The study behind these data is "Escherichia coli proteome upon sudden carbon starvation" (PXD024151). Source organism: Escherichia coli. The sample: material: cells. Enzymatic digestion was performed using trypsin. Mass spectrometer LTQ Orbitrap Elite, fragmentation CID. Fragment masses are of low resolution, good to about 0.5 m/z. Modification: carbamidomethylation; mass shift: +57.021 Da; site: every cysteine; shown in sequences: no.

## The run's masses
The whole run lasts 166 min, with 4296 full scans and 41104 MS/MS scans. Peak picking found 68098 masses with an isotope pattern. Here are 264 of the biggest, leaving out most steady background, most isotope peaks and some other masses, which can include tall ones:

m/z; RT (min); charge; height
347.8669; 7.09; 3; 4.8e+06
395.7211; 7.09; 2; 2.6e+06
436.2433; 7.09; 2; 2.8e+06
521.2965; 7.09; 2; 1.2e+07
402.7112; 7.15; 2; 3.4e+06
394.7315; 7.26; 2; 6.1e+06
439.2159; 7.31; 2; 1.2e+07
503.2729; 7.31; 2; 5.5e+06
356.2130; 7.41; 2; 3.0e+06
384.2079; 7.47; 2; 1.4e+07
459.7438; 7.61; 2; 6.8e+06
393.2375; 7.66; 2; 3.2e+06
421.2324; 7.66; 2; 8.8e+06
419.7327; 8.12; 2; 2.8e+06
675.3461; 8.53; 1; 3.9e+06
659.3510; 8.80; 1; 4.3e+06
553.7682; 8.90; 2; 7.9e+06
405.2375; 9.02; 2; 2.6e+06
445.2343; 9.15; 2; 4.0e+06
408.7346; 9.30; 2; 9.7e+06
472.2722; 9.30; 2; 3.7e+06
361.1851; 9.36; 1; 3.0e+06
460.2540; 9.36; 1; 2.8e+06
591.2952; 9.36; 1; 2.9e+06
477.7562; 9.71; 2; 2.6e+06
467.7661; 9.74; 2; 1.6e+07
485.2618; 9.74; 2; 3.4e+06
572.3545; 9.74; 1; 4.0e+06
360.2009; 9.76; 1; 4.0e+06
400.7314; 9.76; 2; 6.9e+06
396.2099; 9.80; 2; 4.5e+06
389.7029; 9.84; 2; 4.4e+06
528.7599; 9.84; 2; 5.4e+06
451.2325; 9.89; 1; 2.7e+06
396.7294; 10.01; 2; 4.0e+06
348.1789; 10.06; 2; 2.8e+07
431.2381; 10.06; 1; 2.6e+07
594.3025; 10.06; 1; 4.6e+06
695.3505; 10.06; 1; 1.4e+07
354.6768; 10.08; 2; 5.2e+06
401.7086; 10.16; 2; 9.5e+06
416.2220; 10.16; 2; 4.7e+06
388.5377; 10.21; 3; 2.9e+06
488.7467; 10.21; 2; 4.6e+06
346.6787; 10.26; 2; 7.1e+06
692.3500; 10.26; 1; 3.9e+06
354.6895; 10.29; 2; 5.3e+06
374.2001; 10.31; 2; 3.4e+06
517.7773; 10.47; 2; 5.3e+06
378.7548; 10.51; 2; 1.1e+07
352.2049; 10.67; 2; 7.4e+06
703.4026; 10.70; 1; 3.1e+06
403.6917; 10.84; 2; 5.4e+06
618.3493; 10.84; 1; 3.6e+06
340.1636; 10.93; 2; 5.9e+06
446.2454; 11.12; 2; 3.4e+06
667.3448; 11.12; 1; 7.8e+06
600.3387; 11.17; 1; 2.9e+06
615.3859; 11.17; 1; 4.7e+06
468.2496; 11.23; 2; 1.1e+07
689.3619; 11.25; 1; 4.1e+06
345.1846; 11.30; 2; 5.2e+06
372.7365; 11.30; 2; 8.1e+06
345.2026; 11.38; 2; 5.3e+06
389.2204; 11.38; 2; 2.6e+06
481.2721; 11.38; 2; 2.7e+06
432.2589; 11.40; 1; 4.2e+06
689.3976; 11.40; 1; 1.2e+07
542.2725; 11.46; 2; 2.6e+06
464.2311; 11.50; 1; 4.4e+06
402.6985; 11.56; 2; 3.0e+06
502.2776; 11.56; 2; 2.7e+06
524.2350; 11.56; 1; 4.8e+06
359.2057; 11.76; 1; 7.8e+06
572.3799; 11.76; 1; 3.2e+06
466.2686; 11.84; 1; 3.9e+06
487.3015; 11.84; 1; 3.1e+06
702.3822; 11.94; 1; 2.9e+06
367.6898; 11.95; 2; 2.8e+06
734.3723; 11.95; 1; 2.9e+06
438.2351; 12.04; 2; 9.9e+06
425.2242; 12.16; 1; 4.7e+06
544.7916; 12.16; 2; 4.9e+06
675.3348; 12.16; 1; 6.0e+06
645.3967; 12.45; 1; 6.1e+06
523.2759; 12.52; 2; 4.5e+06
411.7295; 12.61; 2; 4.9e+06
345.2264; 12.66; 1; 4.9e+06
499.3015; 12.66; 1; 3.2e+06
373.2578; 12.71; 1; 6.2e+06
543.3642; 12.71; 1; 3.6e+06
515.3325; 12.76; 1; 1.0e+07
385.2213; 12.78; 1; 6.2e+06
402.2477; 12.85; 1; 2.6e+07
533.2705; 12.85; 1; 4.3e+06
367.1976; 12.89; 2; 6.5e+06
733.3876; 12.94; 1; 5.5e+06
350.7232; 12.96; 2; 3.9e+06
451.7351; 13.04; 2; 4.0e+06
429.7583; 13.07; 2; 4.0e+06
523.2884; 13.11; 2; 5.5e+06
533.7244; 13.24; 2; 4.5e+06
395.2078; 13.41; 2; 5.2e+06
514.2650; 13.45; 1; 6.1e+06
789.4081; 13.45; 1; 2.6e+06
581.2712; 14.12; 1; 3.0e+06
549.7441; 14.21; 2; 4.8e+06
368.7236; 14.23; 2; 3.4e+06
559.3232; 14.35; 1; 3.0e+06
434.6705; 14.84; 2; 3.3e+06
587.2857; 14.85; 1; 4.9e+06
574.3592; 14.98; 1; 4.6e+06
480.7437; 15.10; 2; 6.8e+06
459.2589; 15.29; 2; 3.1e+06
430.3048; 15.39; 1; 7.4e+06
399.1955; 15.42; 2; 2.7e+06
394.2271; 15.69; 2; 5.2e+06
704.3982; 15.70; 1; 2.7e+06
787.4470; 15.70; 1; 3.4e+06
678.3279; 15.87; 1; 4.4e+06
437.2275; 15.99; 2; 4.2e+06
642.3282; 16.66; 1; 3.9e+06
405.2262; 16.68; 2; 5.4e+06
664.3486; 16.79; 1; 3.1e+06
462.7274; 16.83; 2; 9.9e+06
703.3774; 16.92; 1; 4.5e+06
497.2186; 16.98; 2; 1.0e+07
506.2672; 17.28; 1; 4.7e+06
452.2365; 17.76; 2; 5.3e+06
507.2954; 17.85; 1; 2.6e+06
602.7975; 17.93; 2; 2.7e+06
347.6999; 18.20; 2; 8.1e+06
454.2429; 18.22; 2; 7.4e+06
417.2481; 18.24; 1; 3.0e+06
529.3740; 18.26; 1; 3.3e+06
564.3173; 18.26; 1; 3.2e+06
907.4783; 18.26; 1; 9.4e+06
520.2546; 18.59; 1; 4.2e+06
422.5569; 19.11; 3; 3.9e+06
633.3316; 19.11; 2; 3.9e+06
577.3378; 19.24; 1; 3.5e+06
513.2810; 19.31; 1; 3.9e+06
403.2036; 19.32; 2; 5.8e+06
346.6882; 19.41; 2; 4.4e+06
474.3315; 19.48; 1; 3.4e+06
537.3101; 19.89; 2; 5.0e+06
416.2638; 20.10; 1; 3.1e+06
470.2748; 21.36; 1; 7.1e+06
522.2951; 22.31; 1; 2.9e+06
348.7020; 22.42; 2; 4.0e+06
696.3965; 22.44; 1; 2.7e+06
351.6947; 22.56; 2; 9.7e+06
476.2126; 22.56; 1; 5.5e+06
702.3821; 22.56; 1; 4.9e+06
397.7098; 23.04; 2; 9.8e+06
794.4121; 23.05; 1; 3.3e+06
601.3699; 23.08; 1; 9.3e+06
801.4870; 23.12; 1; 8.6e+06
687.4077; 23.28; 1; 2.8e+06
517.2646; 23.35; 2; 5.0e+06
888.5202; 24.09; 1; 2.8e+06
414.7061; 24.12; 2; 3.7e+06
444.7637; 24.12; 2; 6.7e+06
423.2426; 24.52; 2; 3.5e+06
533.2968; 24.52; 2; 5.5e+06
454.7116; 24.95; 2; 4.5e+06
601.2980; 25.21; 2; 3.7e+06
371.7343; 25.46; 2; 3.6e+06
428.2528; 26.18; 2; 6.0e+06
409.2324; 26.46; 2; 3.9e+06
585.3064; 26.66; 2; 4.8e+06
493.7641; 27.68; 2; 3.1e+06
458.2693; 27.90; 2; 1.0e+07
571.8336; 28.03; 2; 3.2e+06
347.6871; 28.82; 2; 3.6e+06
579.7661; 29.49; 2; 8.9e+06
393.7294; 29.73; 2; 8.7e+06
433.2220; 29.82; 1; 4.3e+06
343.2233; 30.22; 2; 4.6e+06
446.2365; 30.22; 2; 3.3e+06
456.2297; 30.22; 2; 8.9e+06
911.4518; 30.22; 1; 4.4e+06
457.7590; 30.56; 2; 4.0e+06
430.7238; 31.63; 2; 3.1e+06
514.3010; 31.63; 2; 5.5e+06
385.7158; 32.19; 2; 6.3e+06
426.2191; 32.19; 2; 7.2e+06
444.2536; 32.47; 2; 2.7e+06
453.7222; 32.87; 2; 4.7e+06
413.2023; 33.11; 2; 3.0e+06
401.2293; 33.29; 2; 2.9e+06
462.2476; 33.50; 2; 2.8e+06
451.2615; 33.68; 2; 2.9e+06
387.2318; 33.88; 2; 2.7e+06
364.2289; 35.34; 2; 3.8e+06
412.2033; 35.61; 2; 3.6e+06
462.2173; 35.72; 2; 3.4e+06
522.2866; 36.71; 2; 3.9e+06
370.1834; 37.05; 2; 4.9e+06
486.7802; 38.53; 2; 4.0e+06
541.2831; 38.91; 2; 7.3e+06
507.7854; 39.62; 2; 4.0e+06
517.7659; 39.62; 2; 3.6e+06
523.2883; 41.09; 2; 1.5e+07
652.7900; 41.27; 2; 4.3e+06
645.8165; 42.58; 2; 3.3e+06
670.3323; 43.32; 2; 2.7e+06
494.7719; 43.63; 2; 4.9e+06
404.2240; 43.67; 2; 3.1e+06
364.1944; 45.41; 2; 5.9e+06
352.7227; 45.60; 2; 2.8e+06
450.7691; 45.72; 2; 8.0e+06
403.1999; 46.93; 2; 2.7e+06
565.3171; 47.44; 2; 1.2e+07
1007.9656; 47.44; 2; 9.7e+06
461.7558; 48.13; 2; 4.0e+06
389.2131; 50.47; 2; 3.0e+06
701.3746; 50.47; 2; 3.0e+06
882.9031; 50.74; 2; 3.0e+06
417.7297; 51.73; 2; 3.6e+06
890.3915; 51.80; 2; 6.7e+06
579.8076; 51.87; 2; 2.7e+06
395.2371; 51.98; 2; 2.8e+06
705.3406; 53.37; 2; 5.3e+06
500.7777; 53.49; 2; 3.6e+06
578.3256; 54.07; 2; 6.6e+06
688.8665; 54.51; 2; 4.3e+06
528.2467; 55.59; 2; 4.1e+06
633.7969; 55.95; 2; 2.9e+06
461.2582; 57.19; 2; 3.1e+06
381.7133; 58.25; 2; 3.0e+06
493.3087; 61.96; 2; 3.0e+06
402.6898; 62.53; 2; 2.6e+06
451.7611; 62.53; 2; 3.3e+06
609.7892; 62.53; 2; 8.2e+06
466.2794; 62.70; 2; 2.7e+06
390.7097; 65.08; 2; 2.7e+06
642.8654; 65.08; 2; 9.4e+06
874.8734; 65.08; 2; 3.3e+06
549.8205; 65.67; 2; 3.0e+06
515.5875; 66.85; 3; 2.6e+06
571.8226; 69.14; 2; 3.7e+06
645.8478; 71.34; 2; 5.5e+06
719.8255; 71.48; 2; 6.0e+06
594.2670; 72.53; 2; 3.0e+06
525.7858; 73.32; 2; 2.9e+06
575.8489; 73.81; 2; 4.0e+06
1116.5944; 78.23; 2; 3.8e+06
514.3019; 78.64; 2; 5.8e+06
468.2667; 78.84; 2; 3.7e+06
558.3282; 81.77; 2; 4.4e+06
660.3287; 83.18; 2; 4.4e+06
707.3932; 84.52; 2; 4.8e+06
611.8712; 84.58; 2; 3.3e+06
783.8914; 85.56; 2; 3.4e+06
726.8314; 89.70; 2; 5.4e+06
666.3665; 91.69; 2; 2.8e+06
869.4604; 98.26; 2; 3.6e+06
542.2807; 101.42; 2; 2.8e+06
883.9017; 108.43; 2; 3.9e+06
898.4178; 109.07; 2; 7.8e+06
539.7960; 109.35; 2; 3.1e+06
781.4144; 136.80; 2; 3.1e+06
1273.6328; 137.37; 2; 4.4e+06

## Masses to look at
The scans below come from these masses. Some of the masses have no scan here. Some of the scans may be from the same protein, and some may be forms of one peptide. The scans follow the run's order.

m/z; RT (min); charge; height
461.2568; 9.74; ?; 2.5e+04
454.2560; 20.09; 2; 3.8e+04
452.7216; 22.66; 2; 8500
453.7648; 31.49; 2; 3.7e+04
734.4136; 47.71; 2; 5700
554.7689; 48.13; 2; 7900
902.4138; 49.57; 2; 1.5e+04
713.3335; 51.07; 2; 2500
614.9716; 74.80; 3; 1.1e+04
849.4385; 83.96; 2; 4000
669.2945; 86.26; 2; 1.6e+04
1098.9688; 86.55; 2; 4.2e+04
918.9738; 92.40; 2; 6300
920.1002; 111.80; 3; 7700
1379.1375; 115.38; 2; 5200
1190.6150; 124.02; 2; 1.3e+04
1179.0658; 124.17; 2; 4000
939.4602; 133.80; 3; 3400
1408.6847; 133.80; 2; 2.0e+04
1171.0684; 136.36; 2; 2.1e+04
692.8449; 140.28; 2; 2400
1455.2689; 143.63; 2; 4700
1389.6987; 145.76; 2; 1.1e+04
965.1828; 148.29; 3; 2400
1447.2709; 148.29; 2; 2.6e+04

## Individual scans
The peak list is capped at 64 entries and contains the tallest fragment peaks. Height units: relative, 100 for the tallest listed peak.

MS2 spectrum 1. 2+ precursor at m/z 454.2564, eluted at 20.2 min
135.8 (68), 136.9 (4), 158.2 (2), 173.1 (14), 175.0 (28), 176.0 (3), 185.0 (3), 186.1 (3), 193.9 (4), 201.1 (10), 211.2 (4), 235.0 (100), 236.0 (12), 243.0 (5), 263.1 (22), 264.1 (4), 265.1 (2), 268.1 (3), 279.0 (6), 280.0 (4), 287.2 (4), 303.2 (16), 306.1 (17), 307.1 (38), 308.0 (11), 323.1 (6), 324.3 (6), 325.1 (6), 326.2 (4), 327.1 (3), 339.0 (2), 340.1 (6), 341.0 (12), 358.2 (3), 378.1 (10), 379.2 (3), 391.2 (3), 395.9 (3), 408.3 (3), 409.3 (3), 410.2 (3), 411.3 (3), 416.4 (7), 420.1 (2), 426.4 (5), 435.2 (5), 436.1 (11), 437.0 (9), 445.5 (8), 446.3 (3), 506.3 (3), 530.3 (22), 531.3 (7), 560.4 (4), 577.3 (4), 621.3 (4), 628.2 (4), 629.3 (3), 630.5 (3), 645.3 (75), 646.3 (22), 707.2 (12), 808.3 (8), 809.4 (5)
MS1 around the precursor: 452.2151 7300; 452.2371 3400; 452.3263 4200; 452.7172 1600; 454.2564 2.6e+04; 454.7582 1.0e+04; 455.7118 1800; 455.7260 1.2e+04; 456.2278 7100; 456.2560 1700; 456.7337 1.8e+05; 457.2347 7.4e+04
Identified fragments:
175.0,y1
303.2,y2
530.3,y4
645.3,y5
808.3,y6
263.1,b2
378.1,b3
235.0,a2
445.5,precursor-H2O++
135.8,imm. Y
379.2,b3 isotope
531.3,y4 isotope
646.3,y5 isotope
809.4,y6 isotope
Potential peptides: {"VYDNLKR": "99%"}
Source protein: Ribosomal RNA small subunit methyltransferase B (rsmB, P36929)

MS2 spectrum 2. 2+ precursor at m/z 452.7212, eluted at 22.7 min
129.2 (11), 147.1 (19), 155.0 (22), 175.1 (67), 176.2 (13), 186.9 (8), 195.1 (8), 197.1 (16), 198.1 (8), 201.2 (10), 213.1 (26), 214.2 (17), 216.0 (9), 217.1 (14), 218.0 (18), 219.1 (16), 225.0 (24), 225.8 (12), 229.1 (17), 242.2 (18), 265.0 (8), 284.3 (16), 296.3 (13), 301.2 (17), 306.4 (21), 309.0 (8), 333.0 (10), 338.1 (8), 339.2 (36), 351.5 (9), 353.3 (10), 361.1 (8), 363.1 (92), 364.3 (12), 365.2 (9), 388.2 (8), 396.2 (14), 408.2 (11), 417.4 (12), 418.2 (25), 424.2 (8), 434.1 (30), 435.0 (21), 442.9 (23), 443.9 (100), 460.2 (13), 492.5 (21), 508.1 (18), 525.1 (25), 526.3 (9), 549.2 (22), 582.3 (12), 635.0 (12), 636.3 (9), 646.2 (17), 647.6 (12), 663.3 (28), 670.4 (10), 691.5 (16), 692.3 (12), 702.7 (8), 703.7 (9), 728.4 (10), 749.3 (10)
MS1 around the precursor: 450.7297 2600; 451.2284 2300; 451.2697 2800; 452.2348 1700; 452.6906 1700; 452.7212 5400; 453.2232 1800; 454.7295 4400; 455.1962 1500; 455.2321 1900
Identified fragments:
175.1,y1
363.1,y3
549.2,y5
663.3,y6
242.2,b2
646.2,y6-NH3
225.0,b2-NH3
339.2,b3-NH3
396.2,b4-NH3
582.3,b6-NH3
443.9,precursor-H2O++
Potential peptides: {"QLNGEGMR": "99%"}
Source protein: Selenocysteine-specific elongation factor (selB, P14081)

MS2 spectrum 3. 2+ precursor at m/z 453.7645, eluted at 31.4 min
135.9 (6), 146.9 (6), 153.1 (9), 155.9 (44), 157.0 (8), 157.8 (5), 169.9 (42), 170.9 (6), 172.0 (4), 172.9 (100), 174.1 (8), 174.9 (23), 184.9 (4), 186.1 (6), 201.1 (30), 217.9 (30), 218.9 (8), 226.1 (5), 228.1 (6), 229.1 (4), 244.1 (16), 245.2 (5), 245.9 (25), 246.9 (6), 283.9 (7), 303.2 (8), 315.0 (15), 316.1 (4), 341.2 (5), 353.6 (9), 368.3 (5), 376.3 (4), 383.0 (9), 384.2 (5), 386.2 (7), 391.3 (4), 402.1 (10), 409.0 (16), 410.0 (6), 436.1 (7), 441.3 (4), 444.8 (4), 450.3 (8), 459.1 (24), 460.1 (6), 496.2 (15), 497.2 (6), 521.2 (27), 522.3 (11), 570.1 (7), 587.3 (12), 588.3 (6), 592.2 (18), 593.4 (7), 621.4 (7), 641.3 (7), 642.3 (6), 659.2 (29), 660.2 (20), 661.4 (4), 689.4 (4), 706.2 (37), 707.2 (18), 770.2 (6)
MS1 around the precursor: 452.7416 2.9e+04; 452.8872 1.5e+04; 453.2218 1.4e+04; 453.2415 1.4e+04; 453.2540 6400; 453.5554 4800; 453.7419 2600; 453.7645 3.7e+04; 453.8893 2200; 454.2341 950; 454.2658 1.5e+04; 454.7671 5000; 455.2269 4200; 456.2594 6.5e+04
Identified fragments:
174.9,y1
303.2,y2
450.3,y3
521.2,y4
592.2,y5
706.2,y6
353.6,y6++
201.1,b2
315.0,b3
386.2,b4
172.9,a2
522.3,y4 isotope
707.2,y6 isotope
Potential peptides: {"SINAAFKR": "99%"}
Source protein: Biosynthetic arginine decarboxylase (speA, Q8XCX9)

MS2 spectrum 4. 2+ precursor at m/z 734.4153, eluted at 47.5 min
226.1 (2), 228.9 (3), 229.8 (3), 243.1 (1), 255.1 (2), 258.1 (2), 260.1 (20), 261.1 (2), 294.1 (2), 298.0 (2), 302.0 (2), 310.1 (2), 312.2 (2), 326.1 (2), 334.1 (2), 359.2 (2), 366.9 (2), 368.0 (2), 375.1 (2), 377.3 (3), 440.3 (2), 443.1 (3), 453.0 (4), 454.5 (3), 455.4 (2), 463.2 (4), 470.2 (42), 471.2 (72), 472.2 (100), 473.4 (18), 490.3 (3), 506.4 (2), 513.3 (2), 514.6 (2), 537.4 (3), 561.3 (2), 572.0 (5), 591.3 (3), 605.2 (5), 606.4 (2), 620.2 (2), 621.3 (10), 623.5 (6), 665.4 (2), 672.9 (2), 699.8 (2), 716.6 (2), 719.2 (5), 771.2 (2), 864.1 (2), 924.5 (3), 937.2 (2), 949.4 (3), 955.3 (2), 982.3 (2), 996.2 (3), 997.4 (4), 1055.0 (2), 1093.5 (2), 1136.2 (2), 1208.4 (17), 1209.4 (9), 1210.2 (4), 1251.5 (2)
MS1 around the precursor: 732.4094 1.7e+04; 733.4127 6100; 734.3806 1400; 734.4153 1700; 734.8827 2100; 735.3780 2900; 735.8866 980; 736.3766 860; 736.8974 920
Identified fragments: -
Potential peptides: no reliable match

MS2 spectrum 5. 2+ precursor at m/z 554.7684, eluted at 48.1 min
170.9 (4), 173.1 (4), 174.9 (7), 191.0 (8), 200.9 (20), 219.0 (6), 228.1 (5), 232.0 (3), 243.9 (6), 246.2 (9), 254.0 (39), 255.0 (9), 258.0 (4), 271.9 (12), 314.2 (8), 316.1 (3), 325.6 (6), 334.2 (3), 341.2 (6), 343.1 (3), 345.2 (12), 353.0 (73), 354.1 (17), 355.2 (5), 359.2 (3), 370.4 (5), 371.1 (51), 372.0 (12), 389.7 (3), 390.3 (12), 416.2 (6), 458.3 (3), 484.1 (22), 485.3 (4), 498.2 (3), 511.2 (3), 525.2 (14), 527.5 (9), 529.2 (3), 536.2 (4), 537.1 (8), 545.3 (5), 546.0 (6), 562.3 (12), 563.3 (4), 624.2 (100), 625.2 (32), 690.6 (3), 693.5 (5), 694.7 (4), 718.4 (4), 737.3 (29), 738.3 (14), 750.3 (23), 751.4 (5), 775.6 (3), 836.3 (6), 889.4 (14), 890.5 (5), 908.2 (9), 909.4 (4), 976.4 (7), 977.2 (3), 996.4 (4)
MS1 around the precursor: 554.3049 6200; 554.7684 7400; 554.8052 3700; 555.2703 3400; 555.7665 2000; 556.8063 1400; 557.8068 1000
Identified fragments:
174.9,y1
562.3,y4
750.3,y6
908.2,y8
200.9,b2
258.0,b3
359.2,b4
416.2,b5
341.2,b4-H2O
529.2,b6-H2O
173.1,a2
563.3,y4 isotope
751.4,y6 isotope
Potential peptides: {"ISGTGMCNIR": "90%"}
Source protein: Putative membrane protein IgaA homolog (yrfF, P45800)

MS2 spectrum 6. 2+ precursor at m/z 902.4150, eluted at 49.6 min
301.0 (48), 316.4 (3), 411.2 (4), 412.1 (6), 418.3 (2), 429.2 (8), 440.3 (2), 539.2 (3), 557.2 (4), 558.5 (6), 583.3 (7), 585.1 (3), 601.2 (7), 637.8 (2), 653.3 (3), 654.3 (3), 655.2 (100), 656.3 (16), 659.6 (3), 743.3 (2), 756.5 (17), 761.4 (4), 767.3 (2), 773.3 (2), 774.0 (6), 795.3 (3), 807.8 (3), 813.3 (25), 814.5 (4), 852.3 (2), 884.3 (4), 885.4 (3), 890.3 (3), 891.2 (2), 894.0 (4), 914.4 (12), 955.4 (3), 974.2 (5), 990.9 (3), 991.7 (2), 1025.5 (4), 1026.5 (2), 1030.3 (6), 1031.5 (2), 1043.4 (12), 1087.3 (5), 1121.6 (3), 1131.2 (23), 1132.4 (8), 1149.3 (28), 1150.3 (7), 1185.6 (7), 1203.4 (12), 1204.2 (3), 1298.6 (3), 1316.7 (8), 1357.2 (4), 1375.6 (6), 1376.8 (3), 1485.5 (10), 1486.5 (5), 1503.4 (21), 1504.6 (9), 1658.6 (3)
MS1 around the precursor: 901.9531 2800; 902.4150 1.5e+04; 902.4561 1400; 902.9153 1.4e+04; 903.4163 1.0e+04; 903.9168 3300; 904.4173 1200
Identified fragments:
301.0,y3
429.2,y4
655.2,y6
756.5,y7
813.3,y8
914.4,y9
1043.4,y10
1203.4,y11
1316.7,y12
601.2,b6
761.4,b7
890.3,b8
1149.3,b11
1375.6,b13
1503.4,b14
411.2,y4-H2O
412.1,y4-NH3
795.3,y8-H2O
1025.5,y10-H2O
1298.6,y12-H2O
583.3,b6-H2O
743.3,b7-H2O
1030.3,b10-H2O
1131.2,b11-H2O
1485.5,b14-H2O
656.3,y6 isotope
1031.5,b10-H2O isotope
1132.4,b11-H2O isotope
1150.3,b11 isotope
1204.2,y11 isotope
1376.8,b13 isotope
1504.6,b14 isotope
Potential peptides: {"TADAELCETGTPEQPGK": "99%"}
Source protein: Ribosomal RNA small subunit methyltransferase B (rsmB, P36929)

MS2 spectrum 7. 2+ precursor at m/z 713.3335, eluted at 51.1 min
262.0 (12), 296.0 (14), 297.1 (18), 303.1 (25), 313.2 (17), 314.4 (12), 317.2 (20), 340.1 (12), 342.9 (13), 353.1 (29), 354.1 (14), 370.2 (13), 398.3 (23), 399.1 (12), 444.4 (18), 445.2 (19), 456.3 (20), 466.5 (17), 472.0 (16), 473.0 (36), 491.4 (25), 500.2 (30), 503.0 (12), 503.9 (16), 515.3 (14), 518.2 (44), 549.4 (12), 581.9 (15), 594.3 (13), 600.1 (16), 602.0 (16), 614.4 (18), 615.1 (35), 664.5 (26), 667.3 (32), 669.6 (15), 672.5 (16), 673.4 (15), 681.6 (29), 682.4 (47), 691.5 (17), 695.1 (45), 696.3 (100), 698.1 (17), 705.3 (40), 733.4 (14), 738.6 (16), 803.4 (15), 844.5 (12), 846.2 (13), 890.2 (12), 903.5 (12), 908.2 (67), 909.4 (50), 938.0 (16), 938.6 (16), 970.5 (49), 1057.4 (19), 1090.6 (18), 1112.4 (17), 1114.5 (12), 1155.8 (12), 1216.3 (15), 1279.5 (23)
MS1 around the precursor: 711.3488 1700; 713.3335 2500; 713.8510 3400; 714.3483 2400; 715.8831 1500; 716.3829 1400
Identified fragments:
262.0,y2
908.2,y7
1112.4,y9
518.2,b5
615.1,b6
1279.5,b11
353.1,b4-H2O
500.2,b5-H2O
909.4,y7 isotope
Potential peptides: {"EALGFPM(ox)CNKDK": "99%"}
Source protein: Glycine--tRNA ligase alpha subunit (glyQ, P00960)

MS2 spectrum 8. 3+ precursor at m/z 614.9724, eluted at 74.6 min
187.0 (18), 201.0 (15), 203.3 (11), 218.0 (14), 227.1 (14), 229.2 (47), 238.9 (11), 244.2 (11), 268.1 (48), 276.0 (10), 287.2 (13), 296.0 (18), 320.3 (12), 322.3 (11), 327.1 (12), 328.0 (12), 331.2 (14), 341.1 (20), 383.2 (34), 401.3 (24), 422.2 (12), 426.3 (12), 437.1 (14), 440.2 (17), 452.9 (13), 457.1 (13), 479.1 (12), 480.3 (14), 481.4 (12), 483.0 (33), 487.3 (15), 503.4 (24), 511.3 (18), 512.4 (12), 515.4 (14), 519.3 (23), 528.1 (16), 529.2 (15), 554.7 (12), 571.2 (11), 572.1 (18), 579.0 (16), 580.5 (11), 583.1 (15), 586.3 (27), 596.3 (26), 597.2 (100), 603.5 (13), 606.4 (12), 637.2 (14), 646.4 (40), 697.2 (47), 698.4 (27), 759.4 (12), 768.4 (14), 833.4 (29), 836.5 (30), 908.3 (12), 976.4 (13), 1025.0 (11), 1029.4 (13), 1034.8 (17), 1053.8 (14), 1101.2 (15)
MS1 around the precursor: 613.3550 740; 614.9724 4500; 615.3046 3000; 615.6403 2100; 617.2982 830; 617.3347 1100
Identified fragments: -
Potential peptides: no peptide assigned

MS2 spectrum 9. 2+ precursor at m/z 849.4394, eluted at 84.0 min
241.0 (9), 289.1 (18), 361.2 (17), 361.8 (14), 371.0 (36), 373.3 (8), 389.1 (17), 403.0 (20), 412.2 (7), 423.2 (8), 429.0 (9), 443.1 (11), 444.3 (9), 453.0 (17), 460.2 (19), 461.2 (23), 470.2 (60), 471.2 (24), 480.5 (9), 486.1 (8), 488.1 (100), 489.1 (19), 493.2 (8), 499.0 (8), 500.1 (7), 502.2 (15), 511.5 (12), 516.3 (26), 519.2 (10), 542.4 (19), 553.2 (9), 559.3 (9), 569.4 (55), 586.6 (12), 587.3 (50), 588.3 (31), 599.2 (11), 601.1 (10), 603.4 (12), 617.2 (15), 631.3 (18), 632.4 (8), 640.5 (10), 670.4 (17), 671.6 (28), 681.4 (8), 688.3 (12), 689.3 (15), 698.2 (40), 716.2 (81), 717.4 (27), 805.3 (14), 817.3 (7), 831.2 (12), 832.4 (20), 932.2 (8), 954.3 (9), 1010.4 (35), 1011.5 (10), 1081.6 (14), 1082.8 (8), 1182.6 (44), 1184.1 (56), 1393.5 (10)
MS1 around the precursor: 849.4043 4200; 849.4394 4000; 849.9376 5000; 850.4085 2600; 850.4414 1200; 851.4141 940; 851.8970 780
Identified fragments:
423.2,y3
1010.4,y9
1081.6,y10
1182.6,y11
289.1,b2
403.0,b3
516.3,b4
617.2,b5
688.3,b6
519.2,y4-NH3
499.0,b4-NH3
599.2,b5-H2O
670.4,b6-H2O
932.2,a9
1011.5,y9 isotope
Potential peptides: {"CQNITAGTNTTLYLK": "90%"}
Source protein: Tryptophan synthase beta chain (trpB, Q8X7B6)

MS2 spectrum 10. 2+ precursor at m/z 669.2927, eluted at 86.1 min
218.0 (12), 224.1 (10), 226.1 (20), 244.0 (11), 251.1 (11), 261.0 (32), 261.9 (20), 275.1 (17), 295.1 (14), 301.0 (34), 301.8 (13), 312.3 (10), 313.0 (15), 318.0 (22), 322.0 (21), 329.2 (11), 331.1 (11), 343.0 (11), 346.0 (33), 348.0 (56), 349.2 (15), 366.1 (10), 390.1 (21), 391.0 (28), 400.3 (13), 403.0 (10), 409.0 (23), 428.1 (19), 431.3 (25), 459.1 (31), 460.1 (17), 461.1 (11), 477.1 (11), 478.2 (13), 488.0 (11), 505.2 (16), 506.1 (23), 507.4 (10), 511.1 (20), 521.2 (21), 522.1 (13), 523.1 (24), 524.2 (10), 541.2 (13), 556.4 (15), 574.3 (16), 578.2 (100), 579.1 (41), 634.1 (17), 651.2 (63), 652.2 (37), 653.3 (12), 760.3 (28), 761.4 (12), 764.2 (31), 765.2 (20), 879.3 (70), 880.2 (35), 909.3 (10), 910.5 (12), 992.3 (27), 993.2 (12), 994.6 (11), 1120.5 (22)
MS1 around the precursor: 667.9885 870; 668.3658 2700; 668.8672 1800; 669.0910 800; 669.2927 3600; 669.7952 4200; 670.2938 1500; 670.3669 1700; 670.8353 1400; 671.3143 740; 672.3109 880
Identified fragments:
390.1,y3
521.2,y4
578.2,y5
764.2,y6
879.3,y7
992.3,y8
1120.5,y10
218.0,b2
275.1,b3
346.0,b4
459.1,b5
760.3,b7
318.0,a4
579.1,y5 isotope
761.4,b7 isotope
880.2,y7 isotope
993.2,y8 isotope
Potential peptides: {"GCGALDWGMQSR": "99%"}
Source protein: 3-hydroxy-5-phosphonooxypentane-2,4-dione thiolase (lsrF, Q8XAZ1)

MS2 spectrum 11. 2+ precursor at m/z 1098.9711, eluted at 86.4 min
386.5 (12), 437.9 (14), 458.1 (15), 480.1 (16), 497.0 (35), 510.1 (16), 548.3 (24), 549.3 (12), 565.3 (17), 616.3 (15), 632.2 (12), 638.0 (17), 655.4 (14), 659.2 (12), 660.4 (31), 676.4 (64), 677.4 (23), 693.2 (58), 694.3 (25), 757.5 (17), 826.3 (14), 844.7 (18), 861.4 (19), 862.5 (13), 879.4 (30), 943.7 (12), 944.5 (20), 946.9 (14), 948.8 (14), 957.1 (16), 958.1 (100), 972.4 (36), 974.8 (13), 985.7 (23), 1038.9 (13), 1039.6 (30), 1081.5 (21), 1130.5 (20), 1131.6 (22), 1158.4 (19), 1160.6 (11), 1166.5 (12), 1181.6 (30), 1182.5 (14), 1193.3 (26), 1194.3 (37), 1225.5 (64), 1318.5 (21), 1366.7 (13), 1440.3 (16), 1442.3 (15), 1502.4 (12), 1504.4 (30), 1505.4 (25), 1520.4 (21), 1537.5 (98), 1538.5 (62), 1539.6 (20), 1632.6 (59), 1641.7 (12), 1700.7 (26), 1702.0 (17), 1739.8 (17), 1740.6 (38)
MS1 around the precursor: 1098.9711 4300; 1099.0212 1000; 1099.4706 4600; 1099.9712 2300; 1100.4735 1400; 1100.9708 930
Identified fragments:
565.3,y4
693.2,y5
879.4,y7
1039.6,y8
1225.5,y9
1537.5,y12
1700.7,y13
497.0,b5
660.4,b6
757.5,b7
972.4,b9
1158.4,b10
1318.5,b11
1504.4,b13
1632.6,b14
548.3,y4-NH3
861.4,y7-H2O
480.1,b5-NH3
826.3,b8-H2O
632.2,a6
694.3,y5 isotope
862.5,y7-H2O isotope
1505.4,b13 isotope
1538.5,y12 isotope
Potential peptides: {"(pyro)-QGDGRYPSQWCGEQQFDR": "99%"}
Source protein: Ribosomal RNA small subunit methyltransferase B (rsmB, P36929)

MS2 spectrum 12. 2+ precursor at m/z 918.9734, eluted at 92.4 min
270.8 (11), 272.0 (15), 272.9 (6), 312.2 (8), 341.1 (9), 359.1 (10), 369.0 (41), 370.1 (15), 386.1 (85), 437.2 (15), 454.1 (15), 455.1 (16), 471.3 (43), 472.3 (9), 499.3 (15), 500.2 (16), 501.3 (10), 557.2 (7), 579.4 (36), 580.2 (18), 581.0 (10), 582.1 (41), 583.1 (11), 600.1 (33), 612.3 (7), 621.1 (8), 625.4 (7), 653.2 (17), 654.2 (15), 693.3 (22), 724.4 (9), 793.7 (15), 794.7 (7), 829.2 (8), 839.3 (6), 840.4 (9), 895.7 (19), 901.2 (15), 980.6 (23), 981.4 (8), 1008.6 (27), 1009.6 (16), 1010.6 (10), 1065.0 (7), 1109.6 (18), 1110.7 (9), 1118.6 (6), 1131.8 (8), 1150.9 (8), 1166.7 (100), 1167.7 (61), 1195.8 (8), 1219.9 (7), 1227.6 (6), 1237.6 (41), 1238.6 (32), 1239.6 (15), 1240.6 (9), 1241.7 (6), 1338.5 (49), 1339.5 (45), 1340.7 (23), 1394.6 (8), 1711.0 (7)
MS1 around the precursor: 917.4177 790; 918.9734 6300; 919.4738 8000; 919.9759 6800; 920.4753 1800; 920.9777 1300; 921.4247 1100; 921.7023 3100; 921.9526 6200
Identified fragments:
579.4,y4
793.7,y6
1008.6,y8
1109.6,y9
1166.7,y10
1237.6,y11
1338.5,y12
839.3,y15++
386.1,b3
499.3,b4
600.1,b5
829.2,b8
1219.9,y11-H2O
272.0,b2-NH3
369.0,b3-NH3
582.1,b5-H2O
653.2,b6-H2O
471.3,a4
370.1,b3-NH3 isotope
794.7,y6 isotope
1009.6,y8 isotope
1110.7,y9 isotope
1167.7,y10 isotope
1238.6,y11 isotope
1339.5,y12 isotope
Potential peptides: {"CQN(-nh3)ITAGTNTTLYLKR": "45%", "CQ(-nh3)NITAGTNTTLYLKR": "30%"}
Source protein: Tryptophan synthase beta chain (trpB, Q8X7B6), if the peptide is right

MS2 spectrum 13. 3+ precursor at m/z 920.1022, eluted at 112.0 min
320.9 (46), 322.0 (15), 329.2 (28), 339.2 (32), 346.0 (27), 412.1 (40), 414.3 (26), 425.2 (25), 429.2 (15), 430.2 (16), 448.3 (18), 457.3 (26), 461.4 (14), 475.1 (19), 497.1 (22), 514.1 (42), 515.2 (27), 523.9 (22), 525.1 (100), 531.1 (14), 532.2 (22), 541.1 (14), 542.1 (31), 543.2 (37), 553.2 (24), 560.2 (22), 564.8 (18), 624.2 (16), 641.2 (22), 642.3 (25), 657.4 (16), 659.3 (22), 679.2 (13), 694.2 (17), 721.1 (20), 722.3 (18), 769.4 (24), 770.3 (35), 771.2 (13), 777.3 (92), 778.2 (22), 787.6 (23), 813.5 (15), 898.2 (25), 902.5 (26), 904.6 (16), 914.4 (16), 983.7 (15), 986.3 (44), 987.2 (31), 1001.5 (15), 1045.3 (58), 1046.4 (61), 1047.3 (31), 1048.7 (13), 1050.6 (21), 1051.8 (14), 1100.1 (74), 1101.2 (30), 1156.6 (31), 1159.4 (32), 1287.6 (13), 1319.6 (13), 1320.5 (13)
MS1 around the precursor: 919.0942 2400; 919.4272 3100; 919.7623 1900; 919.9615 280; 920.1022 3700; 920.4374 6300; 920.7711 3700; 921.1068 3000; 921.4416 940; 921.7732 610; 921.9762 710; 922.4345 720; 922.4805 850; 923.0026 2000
Identified fragments:
448.3,y3
777.3,y6
914.4,y7
1001.5,y8
1159.4,y10
694.2,y13++
986.3,y18++
1050.6,y19++
1100.1,y20++
1156.6,y21++
346.0,b3
560.2,b5
659.3,b6
429.2,b4-H2O
542.1,b5-H2O
543.2,b5-NH3
641.2,b6-H2O
770.3,b7-NH3
532.2,y4-NH3 or a5
771.2,b7-NH3 isotope
778.2,y6 isotope
Potential peptides: {"QGCTIVQPLDMEVGAGTSHPMTCLR": "99%"}
Source protein: Glycine--tRNA ligase alpha subunit (glyQ, P00960)

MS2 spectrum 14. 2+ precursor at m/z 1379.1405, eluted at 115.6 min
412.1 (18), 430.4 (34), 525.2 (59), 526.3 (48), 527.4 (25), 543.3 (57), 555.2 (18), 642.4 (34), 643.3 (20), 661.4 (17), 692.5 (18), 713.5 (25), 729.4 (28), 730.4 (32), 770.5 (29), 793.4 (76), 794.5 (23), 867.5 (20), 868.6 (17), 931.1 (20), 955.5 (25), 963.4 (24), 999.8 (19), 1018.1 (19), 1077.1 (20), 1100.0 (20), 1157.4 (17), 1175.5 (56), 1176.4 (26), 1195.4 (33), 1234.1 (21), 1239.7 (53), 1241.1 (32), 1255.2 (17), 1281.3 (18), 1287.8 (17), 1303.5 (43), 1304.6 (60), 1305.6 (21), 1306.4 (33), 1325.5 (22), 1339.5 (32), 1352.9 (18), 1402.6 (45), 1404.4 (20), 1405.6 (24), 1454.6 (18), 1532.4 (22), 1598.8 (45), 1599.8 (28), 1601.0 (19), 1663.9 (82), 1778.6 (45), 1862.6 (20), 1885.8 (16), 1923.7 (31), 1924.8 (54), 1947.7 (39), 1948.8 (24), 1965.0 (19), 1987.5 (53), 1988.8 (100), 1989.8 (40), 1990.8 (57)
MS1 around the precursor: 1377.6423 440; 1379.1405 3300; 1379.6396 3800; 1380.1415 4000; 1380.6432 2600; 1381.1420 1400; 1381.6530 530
Identified fragments:
793.4,y6
1175.5,y10
1303.5,y12
1402.6,y13
543.3,b5
642.4,b6
770.5,b7
867.5,b8
1454.6,b13
1965.0,b19
1157.4,y10-H2O
412.1,b4-H2O
525.2,b5-H2O
963.4,b9-NH3
430.4,b4 or y3-H2O
794.5,y6 isotope
1176.4,y10 isotope
Potential peptides: {"(pyro)-QGCTIVQPLDMEVGAGTSHPM(ox)TCLR": "90%"}
Source protein: Glycine--tRNA ligase alpha subunit (glyQ, P00960)

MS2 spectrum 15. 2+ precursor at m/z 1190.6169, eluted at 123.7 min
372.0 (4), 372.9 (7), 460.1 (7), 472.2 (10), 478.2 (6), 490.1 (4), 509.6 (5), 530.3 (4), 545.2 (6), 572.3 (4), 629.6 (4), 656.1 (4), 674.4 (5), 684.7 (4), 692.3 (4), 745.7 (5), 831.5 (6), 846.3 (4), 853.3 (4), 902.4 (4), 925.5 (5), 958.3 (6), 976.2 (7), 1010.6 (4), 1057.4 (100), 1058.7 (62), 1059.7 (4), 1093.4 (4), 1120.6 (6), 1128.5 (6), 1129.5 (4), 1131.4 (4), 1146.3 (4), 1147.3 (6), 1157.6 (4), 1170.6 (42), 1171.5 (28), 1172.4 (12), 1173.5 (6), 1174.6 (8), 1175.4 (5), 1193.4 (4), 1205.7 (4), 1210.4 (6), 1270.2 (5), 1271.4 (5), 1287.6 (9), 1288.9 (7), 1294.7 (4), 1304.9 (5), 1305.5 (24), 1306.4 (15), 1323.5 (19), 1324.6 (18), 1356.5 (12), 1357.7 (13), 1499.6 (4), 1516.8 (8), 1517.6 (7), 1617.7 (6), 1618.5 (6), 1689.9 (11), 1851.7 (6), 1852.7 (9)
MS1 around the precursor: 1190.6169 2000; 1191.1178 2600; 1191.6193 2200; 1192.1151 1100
Identified fragments:
831.5,y7
1057.4,y9
1170.6,y10
1356.5,y12
1516.8,y13
1617.7,y14
692.3,b7
1210.4,b12
1323.5,b13
1499.6,y13-NH3
674.4,b7-H2O
846.3,b9-H2O
1093.4,b11-H2O
1305.5,b13-H2O
1171.5,y10 isotope
1306.4,b13-H2O isotope
1324.6,b13 isotope
1618.5,y14 isotope
Potential peptides: {"TGGTLVYATCSVLPEENSLQIK": "90%"}
Source protein: Ribosomal RNA small subunit methyltransferase B (rsmB, P36929)

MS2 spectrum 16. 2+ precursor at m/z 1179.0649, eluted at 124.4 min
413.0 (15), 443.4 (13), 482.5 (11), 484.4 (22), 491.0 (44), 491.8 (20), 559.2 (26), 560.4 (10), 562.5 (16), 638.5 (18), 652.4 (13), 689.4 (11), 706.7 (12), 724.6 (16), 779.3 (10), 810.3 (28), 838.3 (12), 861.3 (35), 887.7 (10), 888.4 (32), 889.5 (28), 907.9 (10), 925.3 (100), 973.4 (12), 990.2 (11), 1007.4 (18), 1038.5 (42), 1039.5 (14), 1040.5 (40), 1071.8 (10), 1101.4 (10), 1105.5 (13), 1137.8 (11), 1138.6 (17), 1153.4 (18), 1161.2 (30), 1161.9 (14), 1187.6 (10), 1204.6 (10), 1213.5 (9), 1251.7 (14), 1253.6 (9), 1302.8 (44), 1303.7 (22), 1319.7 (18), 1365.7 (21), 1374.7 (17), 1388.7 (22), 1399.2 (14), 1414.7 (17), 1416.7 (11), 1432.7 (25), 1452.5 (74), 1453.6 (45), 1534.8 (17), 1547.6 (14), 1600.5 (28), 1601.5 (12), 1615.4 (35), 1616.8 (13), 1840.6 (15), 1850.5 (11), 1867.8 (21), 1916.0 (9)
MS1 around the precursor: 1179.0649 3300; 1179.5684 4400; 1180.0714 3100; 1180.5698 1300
Identified fragments:
491.0,y4
810.3,y7
925.3,y8
1038.5,y9
1251.7,y11
1365.7,y12
1452.5,y13
1615.4,y14
443.4,b4
1319.7,b12
1432.7,b13
1547.6,b14
888.4,b8-NH3
1414.7,b13-H2O
1039.5,y9 isotope
1453.6,y13 isotope
Potential peptides: {"LSELGNQYSNNVLDATM(ox)GWTK": "99%"}
Source protein: Oligopeptidase A (prlC, P27298)

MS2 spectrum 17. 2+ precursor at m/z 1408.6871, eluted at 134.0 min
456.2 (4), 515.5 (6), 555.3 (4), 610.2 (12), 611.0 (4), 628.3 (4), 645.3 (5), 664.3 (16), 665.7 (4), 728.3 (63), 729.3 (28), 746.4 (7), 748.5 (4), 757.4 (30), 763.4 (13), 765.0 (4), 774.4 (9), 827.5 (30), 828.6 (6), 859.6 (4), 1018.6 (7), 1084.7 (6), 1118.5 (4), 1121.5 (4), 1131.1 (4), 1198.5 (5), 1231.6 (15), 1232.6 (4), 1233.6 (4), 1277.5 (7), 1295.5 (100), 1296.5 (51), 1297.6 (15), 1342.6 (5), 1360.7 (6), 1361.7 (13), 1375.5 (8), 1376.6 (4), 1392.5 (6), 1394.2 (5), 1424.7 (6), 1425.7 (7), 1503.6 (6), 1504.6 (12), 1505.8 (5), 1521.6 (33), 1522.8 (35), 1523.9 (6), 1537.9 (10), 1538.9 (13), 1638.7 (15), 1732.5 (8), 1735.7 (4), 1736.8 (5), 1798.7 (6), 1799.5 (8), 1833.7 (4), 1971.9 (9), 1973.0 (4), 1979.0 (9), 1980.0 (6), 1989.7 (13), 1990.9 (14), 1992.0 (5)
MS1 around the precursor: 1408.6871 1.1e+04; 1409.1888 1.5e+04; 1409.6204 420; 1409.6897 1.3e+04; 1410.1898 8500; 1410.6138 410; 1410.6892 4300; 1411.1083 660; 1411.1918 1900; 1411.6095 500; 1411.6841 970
Identified fragments:
728.3,y6
827.5,y7
1084.7,y10
1198.5,y11
1295.5,y12
1424.7,y13
1537.9,y14
1638.7,y15
1798.7,y16
774.4,b8
1018.6,b10
1392.5,b13
1521.6,b14
1732.5,b16
1833.7,b17
1989.7,b19
1277.5,y12-H2O
610.2,b7-NH3
757.4,b8-NH3
1375.5,b13-NH3
1503.6,b14-H2O
1504.6,b14-NH3
1971.9,b19-H2O
746.4,a8
729.3,y6 isotope
828.6,y7 isotope
1296.5,y12 isotope
1376.6,b13-NH3 isotope
1522.8,b14 isotope
1973.0,b19-H2O isotope
1990.9,b19 isotope
Potential peptides: {"AGIEAANFPFCTIEPNTGVVPM(ox)PDPR": "90%"}
Source protein: Ribosome-binding ATPase YchF (ychF, P0ABU3)

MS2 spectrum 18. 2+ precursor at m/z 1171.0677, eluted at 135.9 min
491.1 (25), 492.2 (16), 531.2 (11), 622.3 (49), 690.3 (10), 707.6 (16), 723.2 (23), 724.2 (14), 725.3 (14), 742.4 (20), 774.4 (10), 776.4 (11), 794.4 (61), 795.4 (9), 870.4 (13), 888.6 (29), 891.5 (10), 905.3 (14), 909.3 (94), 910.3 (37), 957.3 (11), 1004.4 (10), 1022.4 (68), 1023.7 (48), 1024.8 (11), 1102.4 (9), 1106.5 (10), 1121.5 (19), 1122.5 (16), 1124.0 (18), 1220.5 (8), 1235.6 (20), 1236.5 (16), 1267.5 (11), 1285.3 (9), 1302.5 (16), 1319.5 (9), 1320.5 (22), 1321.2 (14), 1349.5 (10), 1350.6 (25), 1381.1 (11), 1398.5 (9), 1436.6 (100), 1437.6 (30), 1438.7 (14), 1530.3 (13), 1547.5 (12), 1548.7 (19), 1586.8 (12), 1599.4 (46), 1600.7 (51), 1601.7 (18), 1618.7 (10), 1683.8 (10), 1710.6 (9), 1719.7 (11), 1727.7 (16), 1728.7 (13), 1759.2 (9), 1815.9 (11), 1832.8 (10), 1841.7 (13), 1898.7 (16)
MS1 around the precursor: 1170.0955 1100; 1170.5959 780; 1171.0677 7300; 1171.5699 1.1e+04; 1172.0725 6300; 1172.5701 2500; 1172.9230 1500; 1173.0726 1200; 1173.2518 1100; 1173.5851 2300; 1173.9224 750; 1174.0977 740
Relative to scan 16, this peptide measures about 15.99 Da lighter. Shared peaks include scan 16's b12, b14 and y4. Shifted by that mass: scan 16's y7 to 794.4, y8 to 909.3, y9 to 1022.4, y11 to 1235.6, y12 to 1349.5.
Identified fragments:
491.1,y4
622.3,y5
723.2,y6
794.4,y7
909.3,y8
1022.4,y9
1121.5,y10
1235.6,y11
1349.5,y12
1436.6,y13
1599.4,y14
1727.7,y15
1841.7,y16
1898.7,y17
742.4,b7
905.3,b8
1106.5,b10
1220.5,b11
1319.5,b12
1547.5,b14
1618.7,b15
1719.7,b16
776.4,y7-H2O
1004.4,y9-H2O
1710.6,y15-NH3
725.3,b7-NH3
1302.5,b12-NH3
1600.7,b15-H2O
1832.8,b17-H2O
795.4,y7 isotope
910.3,y8 isotope
1122.5,y10 isotope
1236.5,y11 isotope
1437.6,y13 isotope
1728.7,y15 isotope
Potential peptides: {"LSELGNQYSNNVLDATMGWTK": "99%"}
Source protein: Oligopeptidase A (prlC, P27298)

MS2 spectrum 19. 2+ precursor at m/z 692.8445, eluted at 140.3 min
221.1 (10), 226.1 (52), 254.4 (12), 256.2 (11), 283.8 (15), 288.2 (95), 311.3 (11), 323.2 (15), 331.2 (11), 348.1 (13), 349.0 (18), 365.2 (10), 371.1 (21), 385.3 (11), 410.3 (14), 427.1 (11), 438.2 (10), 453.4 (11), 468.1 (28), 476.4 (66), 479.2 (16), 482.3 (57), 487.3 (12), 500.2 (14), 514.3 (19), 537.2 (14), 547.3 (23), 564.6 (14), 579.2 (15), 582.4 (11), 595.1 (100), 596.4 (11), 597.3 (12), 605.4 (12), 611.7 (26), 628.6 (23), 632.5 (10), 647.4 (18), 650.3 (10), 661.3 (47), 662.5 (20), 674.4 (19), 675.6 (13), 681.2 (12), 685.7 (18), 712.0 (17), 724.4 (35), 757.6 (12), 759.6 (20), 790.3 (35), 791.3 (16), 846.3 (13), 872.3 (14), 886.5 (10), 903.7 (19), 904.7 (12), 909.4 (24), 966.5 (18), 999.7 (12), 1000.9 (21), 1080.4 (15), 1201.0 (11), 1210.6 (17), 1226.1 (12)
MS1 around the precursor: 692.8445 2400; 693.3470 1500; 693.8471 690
Identified fragments:
288.2,y2
476.4,y4
547.3,y5
661.3,y6
331.2,y6++
790.3,y7
903.7,y8
371.1,b3
482.3,b4
595.1,b5
724.4,b6
909.4,b8
966.5,b9
1210.6,b11
256.2,b2-H2O
662.5,y6 isotope
791.3,y7 isotope
904.7,y8 isotope
Potential peptides: {"CLPQ(-nh3)LENAGMLR": "70%"}
Source protein: Ribosome-binding ATPase YchF (ychF, P0ABU3), if the peptide is right

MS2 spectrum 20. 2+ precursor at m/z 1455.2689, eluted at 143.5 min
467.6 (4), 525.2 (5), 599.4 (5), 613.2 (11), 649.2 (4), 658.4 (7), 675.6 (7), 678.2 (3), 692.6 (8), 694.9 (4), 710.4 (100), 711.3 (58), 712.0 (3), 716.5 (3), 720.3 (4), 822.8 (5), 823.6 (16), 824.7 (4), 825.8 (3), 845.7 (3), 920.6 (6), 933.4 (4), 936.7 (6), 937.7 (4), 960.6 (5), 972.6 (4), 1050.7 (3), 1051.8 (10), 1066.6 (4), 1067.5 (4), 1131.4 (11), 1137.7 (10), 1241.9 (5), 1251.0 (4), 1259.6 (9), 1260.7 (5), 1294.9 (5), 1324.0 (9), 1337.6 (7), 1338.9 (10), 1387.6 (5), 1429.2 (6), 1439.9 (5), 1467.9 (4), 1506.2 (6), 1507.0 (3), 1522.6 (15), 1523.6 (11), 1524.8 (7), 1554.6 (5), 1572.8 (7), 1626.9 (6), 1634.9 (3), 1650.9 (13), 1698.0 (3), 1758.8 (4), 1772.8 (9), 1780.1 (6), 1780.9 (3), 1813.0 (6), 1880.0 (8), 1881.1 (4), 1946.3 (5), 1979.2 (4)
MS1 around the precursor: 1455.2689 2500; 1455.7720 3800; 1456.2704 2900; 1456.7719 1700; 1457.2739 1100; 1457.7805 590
Identified fragments:
613.2,y5
710.4,y6
823.6,y7
936.7,y8
1050.7,y9
1137.7,y10
1251.0,y11
1337.6,y12
1522.6,y14
1650.9,y15
1780.1,y16
1259.6,b12
1387.6,b13
1572.8,b15
1772.8,b17
692.6,y6-H2O
658.4,b7-NH3
711.3,y6 isotope
824.7,y7 isotope
937.7,y8 isotope
1260.7,b12 isotope
1523.6,y14 isotope
1780.9,y16 isotope
Potential peptides: {"SM(ox)AAQAVEQVVEQGQSLSNILPPLQQK": "90%"}
Source protein: Ribosomal RNA small subunit methyltransferase B (rsmB, P36929)

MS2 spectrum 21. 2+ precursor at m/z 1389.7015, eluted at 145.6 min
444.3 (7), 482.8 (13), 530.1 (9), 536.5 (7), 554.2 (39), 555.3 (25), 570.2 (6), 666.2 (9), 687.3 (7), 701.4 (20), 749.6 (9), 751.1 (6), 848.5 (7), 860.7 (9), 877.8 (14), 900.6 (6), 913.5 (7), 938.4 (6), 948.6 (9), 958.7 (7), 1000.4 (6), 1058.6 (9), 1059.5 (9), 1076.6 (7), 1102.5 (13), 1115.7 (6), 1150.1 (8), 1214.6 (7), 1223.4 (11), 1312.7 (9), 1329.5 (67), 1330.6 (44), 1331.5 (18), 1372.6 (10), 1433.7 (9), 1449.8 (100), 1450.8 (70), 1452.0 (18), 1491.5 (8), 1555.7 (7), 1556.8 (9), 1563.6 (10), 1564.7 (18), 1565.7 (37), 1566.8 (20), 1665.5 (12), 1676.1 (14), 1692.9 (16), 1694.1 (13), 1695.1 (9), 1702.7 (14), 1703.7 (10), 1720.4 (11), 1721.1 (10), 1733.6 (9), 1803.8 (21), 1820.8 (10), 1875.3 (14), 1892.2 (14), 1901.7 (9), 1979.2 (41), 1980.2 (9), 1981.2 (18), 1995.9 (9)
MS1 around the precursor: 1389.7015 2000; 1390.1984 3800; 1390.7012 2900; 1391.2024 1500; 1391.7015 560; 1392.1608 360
Identified fragments:
749.6,y6
948.6,y8
1076.6,y9
1449.8,y12
1564.7,y13
1692.9,y14
1820.8,y15
1892.2,y16
1979.2,y17
554.2,b5
701.4,b6
958.7,b9
1214.6,b11
1329.5,b12
1555.7,b14
1702.7,b15
1901.7,b17
1059.5,y9-NH3
1803.8,y15-NH3
536.5,b5-H2O
1312.7,b12-NH3
1058.6,a10 or y9-H2O
1330.6,b12 isotope
1450.8,y12 isotope
1556.8,b14 isotope
1703.7,b15 isotope
1980.2,y17 isotope
Potential peptides: {"(pyro)-QLEEAFVSAQKDPEFQAQFNDLLK": "90%"}
Source protein: Tryptophan synthase beta chain (trpB, Q8X7B6)

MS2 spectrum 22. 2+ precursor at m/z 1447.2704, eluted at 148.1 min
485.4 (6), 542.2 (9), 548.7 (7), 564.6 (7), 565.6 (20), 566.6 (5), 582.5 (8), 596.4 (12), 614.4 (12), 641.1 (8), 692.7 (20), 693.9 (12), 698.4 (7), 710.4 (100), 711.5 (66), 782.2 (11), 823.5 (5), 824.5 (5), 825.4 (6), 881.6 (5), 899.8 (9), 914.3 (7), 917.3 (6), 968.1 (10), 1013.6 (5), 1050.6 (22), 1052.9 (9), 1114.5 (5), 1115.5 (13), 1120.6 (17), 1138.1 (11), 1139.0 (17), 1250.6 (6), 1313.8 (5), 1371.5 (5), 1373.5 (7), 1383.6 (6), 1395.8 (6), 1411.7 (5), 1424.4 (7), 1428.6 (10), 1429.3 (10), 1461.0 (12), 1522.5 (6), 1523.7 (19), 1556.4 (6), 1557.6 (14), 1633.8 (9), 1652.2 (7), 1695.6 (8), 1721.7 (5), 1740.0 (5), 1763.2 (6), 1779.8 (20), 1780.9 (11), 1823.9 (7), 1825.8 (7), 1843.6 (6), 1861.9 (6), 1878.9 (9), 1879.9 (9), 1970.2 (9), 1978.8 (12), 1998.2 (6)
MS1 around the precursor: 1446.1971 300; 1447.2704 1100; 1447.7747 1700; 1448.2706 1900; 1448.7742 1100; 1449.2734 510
Against scan 20, this peptide measures about 16.00 Da lighter. The peaks in common include scan 20's y6, y7, y9, y11 and y16.
Identified fragments:
710.4,y6
823.5,y7
1050.6,y9
1250.6,y11
1779.8,y16
1878.9,y17
1114.5,b11
1428.6,b14
596.4,y5-NH3
1120.6,y10-NH3
1633.8,y15-NH3
881.6,y16-H2O++
1861.9,y17-NH3
542.2,b6-H2O
1411.7,b14-NH3
1825.8,b18-H2O
1780.9,y16 isotope
1879.9,y17 isotope
Potential peptides: {"SMAAQAVEQVVEQGQSLSNILPPLQQK": "90%"}
Source protein: Ribosomal RNA small subunit methyltransferase B (rsmB, P36929)

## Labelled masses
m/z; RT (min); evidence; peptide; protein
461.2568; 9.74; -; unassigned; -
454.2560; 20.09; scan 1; VYDNLKR; rsmB
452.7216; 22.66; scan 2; QLNGEGMR; selB
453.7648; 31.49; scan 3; SINAAFKR; speA
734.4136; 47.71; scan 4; unassigned; -
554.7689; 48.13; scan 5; ISGTGMCNIR; yrfF
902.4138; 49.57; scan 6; TADAELCETGTPEQPGK; rsmB
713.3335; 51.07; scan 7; EALGFPM(ox)CNKDK; glyQ
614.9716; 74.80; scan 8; unassigned; -
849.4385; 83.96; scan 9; CQNITAGTNTTLYLK; trpB
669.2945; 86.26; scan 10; GCGALDWGMQSR; lsrF
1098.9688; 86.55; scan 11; (pyro)-QGDGRYPSQWCGEQQFDR; rsmB
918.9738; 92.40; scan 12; CQN(-nh3)ITAGTNTTLYLKR (only a guess); trpB, if the peptide is right
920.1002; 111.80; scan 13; QGCTIVQPLDMEVGAGTSHPMTCLR; glyQ
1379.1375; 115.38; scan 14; (pyro)-QGCTIVQPLDMEVGAGTSHPM(ox)TCLR; glyQ
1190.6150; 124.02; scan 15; TGGTLVYATCSVLPEENSLQIK; rsmB
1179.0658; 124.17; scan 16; LSELGNQYSNNVLDATM(ox)GWTK; prlC
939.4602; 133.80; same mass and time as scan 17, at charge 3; AGIEAANFPFCTIEPNTGVVPM(ox)PDPR; ychF
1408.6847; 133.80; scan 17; AGIEAANFPFCTIEPNTGVVPM(ox)PDPR; ychF
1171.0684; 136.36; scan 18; LSELGNQYSNNVLDATMGWTK; prlC
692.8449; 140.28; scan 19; CLPQ(-nh3)LENAGMLR (uncertain); ychF, if the peptide is right
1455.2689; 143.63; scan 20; SM(ox)AAQAVEQVVEQGQSLSNILPPLQQK; rsmB
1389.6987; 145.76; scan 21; (pyro)-QLEEAFVSAQKDPEFQAQFNDLLK; trpB
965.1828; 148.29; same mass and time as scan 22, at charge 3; SMAAQAVEQVVEQGQSLSNILPPLQQK; rsmB
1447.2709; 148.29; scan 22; SMAAQAVEQVVEQGQSLSNILPPLQQK; rsmB

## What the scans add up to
- Scans 1, 6, 11, 15, 20 and 22: 5 peptides of Ribosomal RNA small subunit methyltransferase B (rsmB, P36929). These scans cover residues 9-35, 286-292, 301-318, 366-387 and 393-409 of its 429 residues.
- Scans 7, 13 and 14: 2 peptides of Glycine--tRNA ligase alpha subunit (glyQ, P00960). These scans cover residues 23-47 and 292-303 of its 303 residues.
- Scans 9 and 21: 2 peptides of Tryptophan synthase beta chain (trpB, Q8X7B6). These scans cover residues 27-50 and 62-76 of its 397 residues. Scan 12 may belong here too.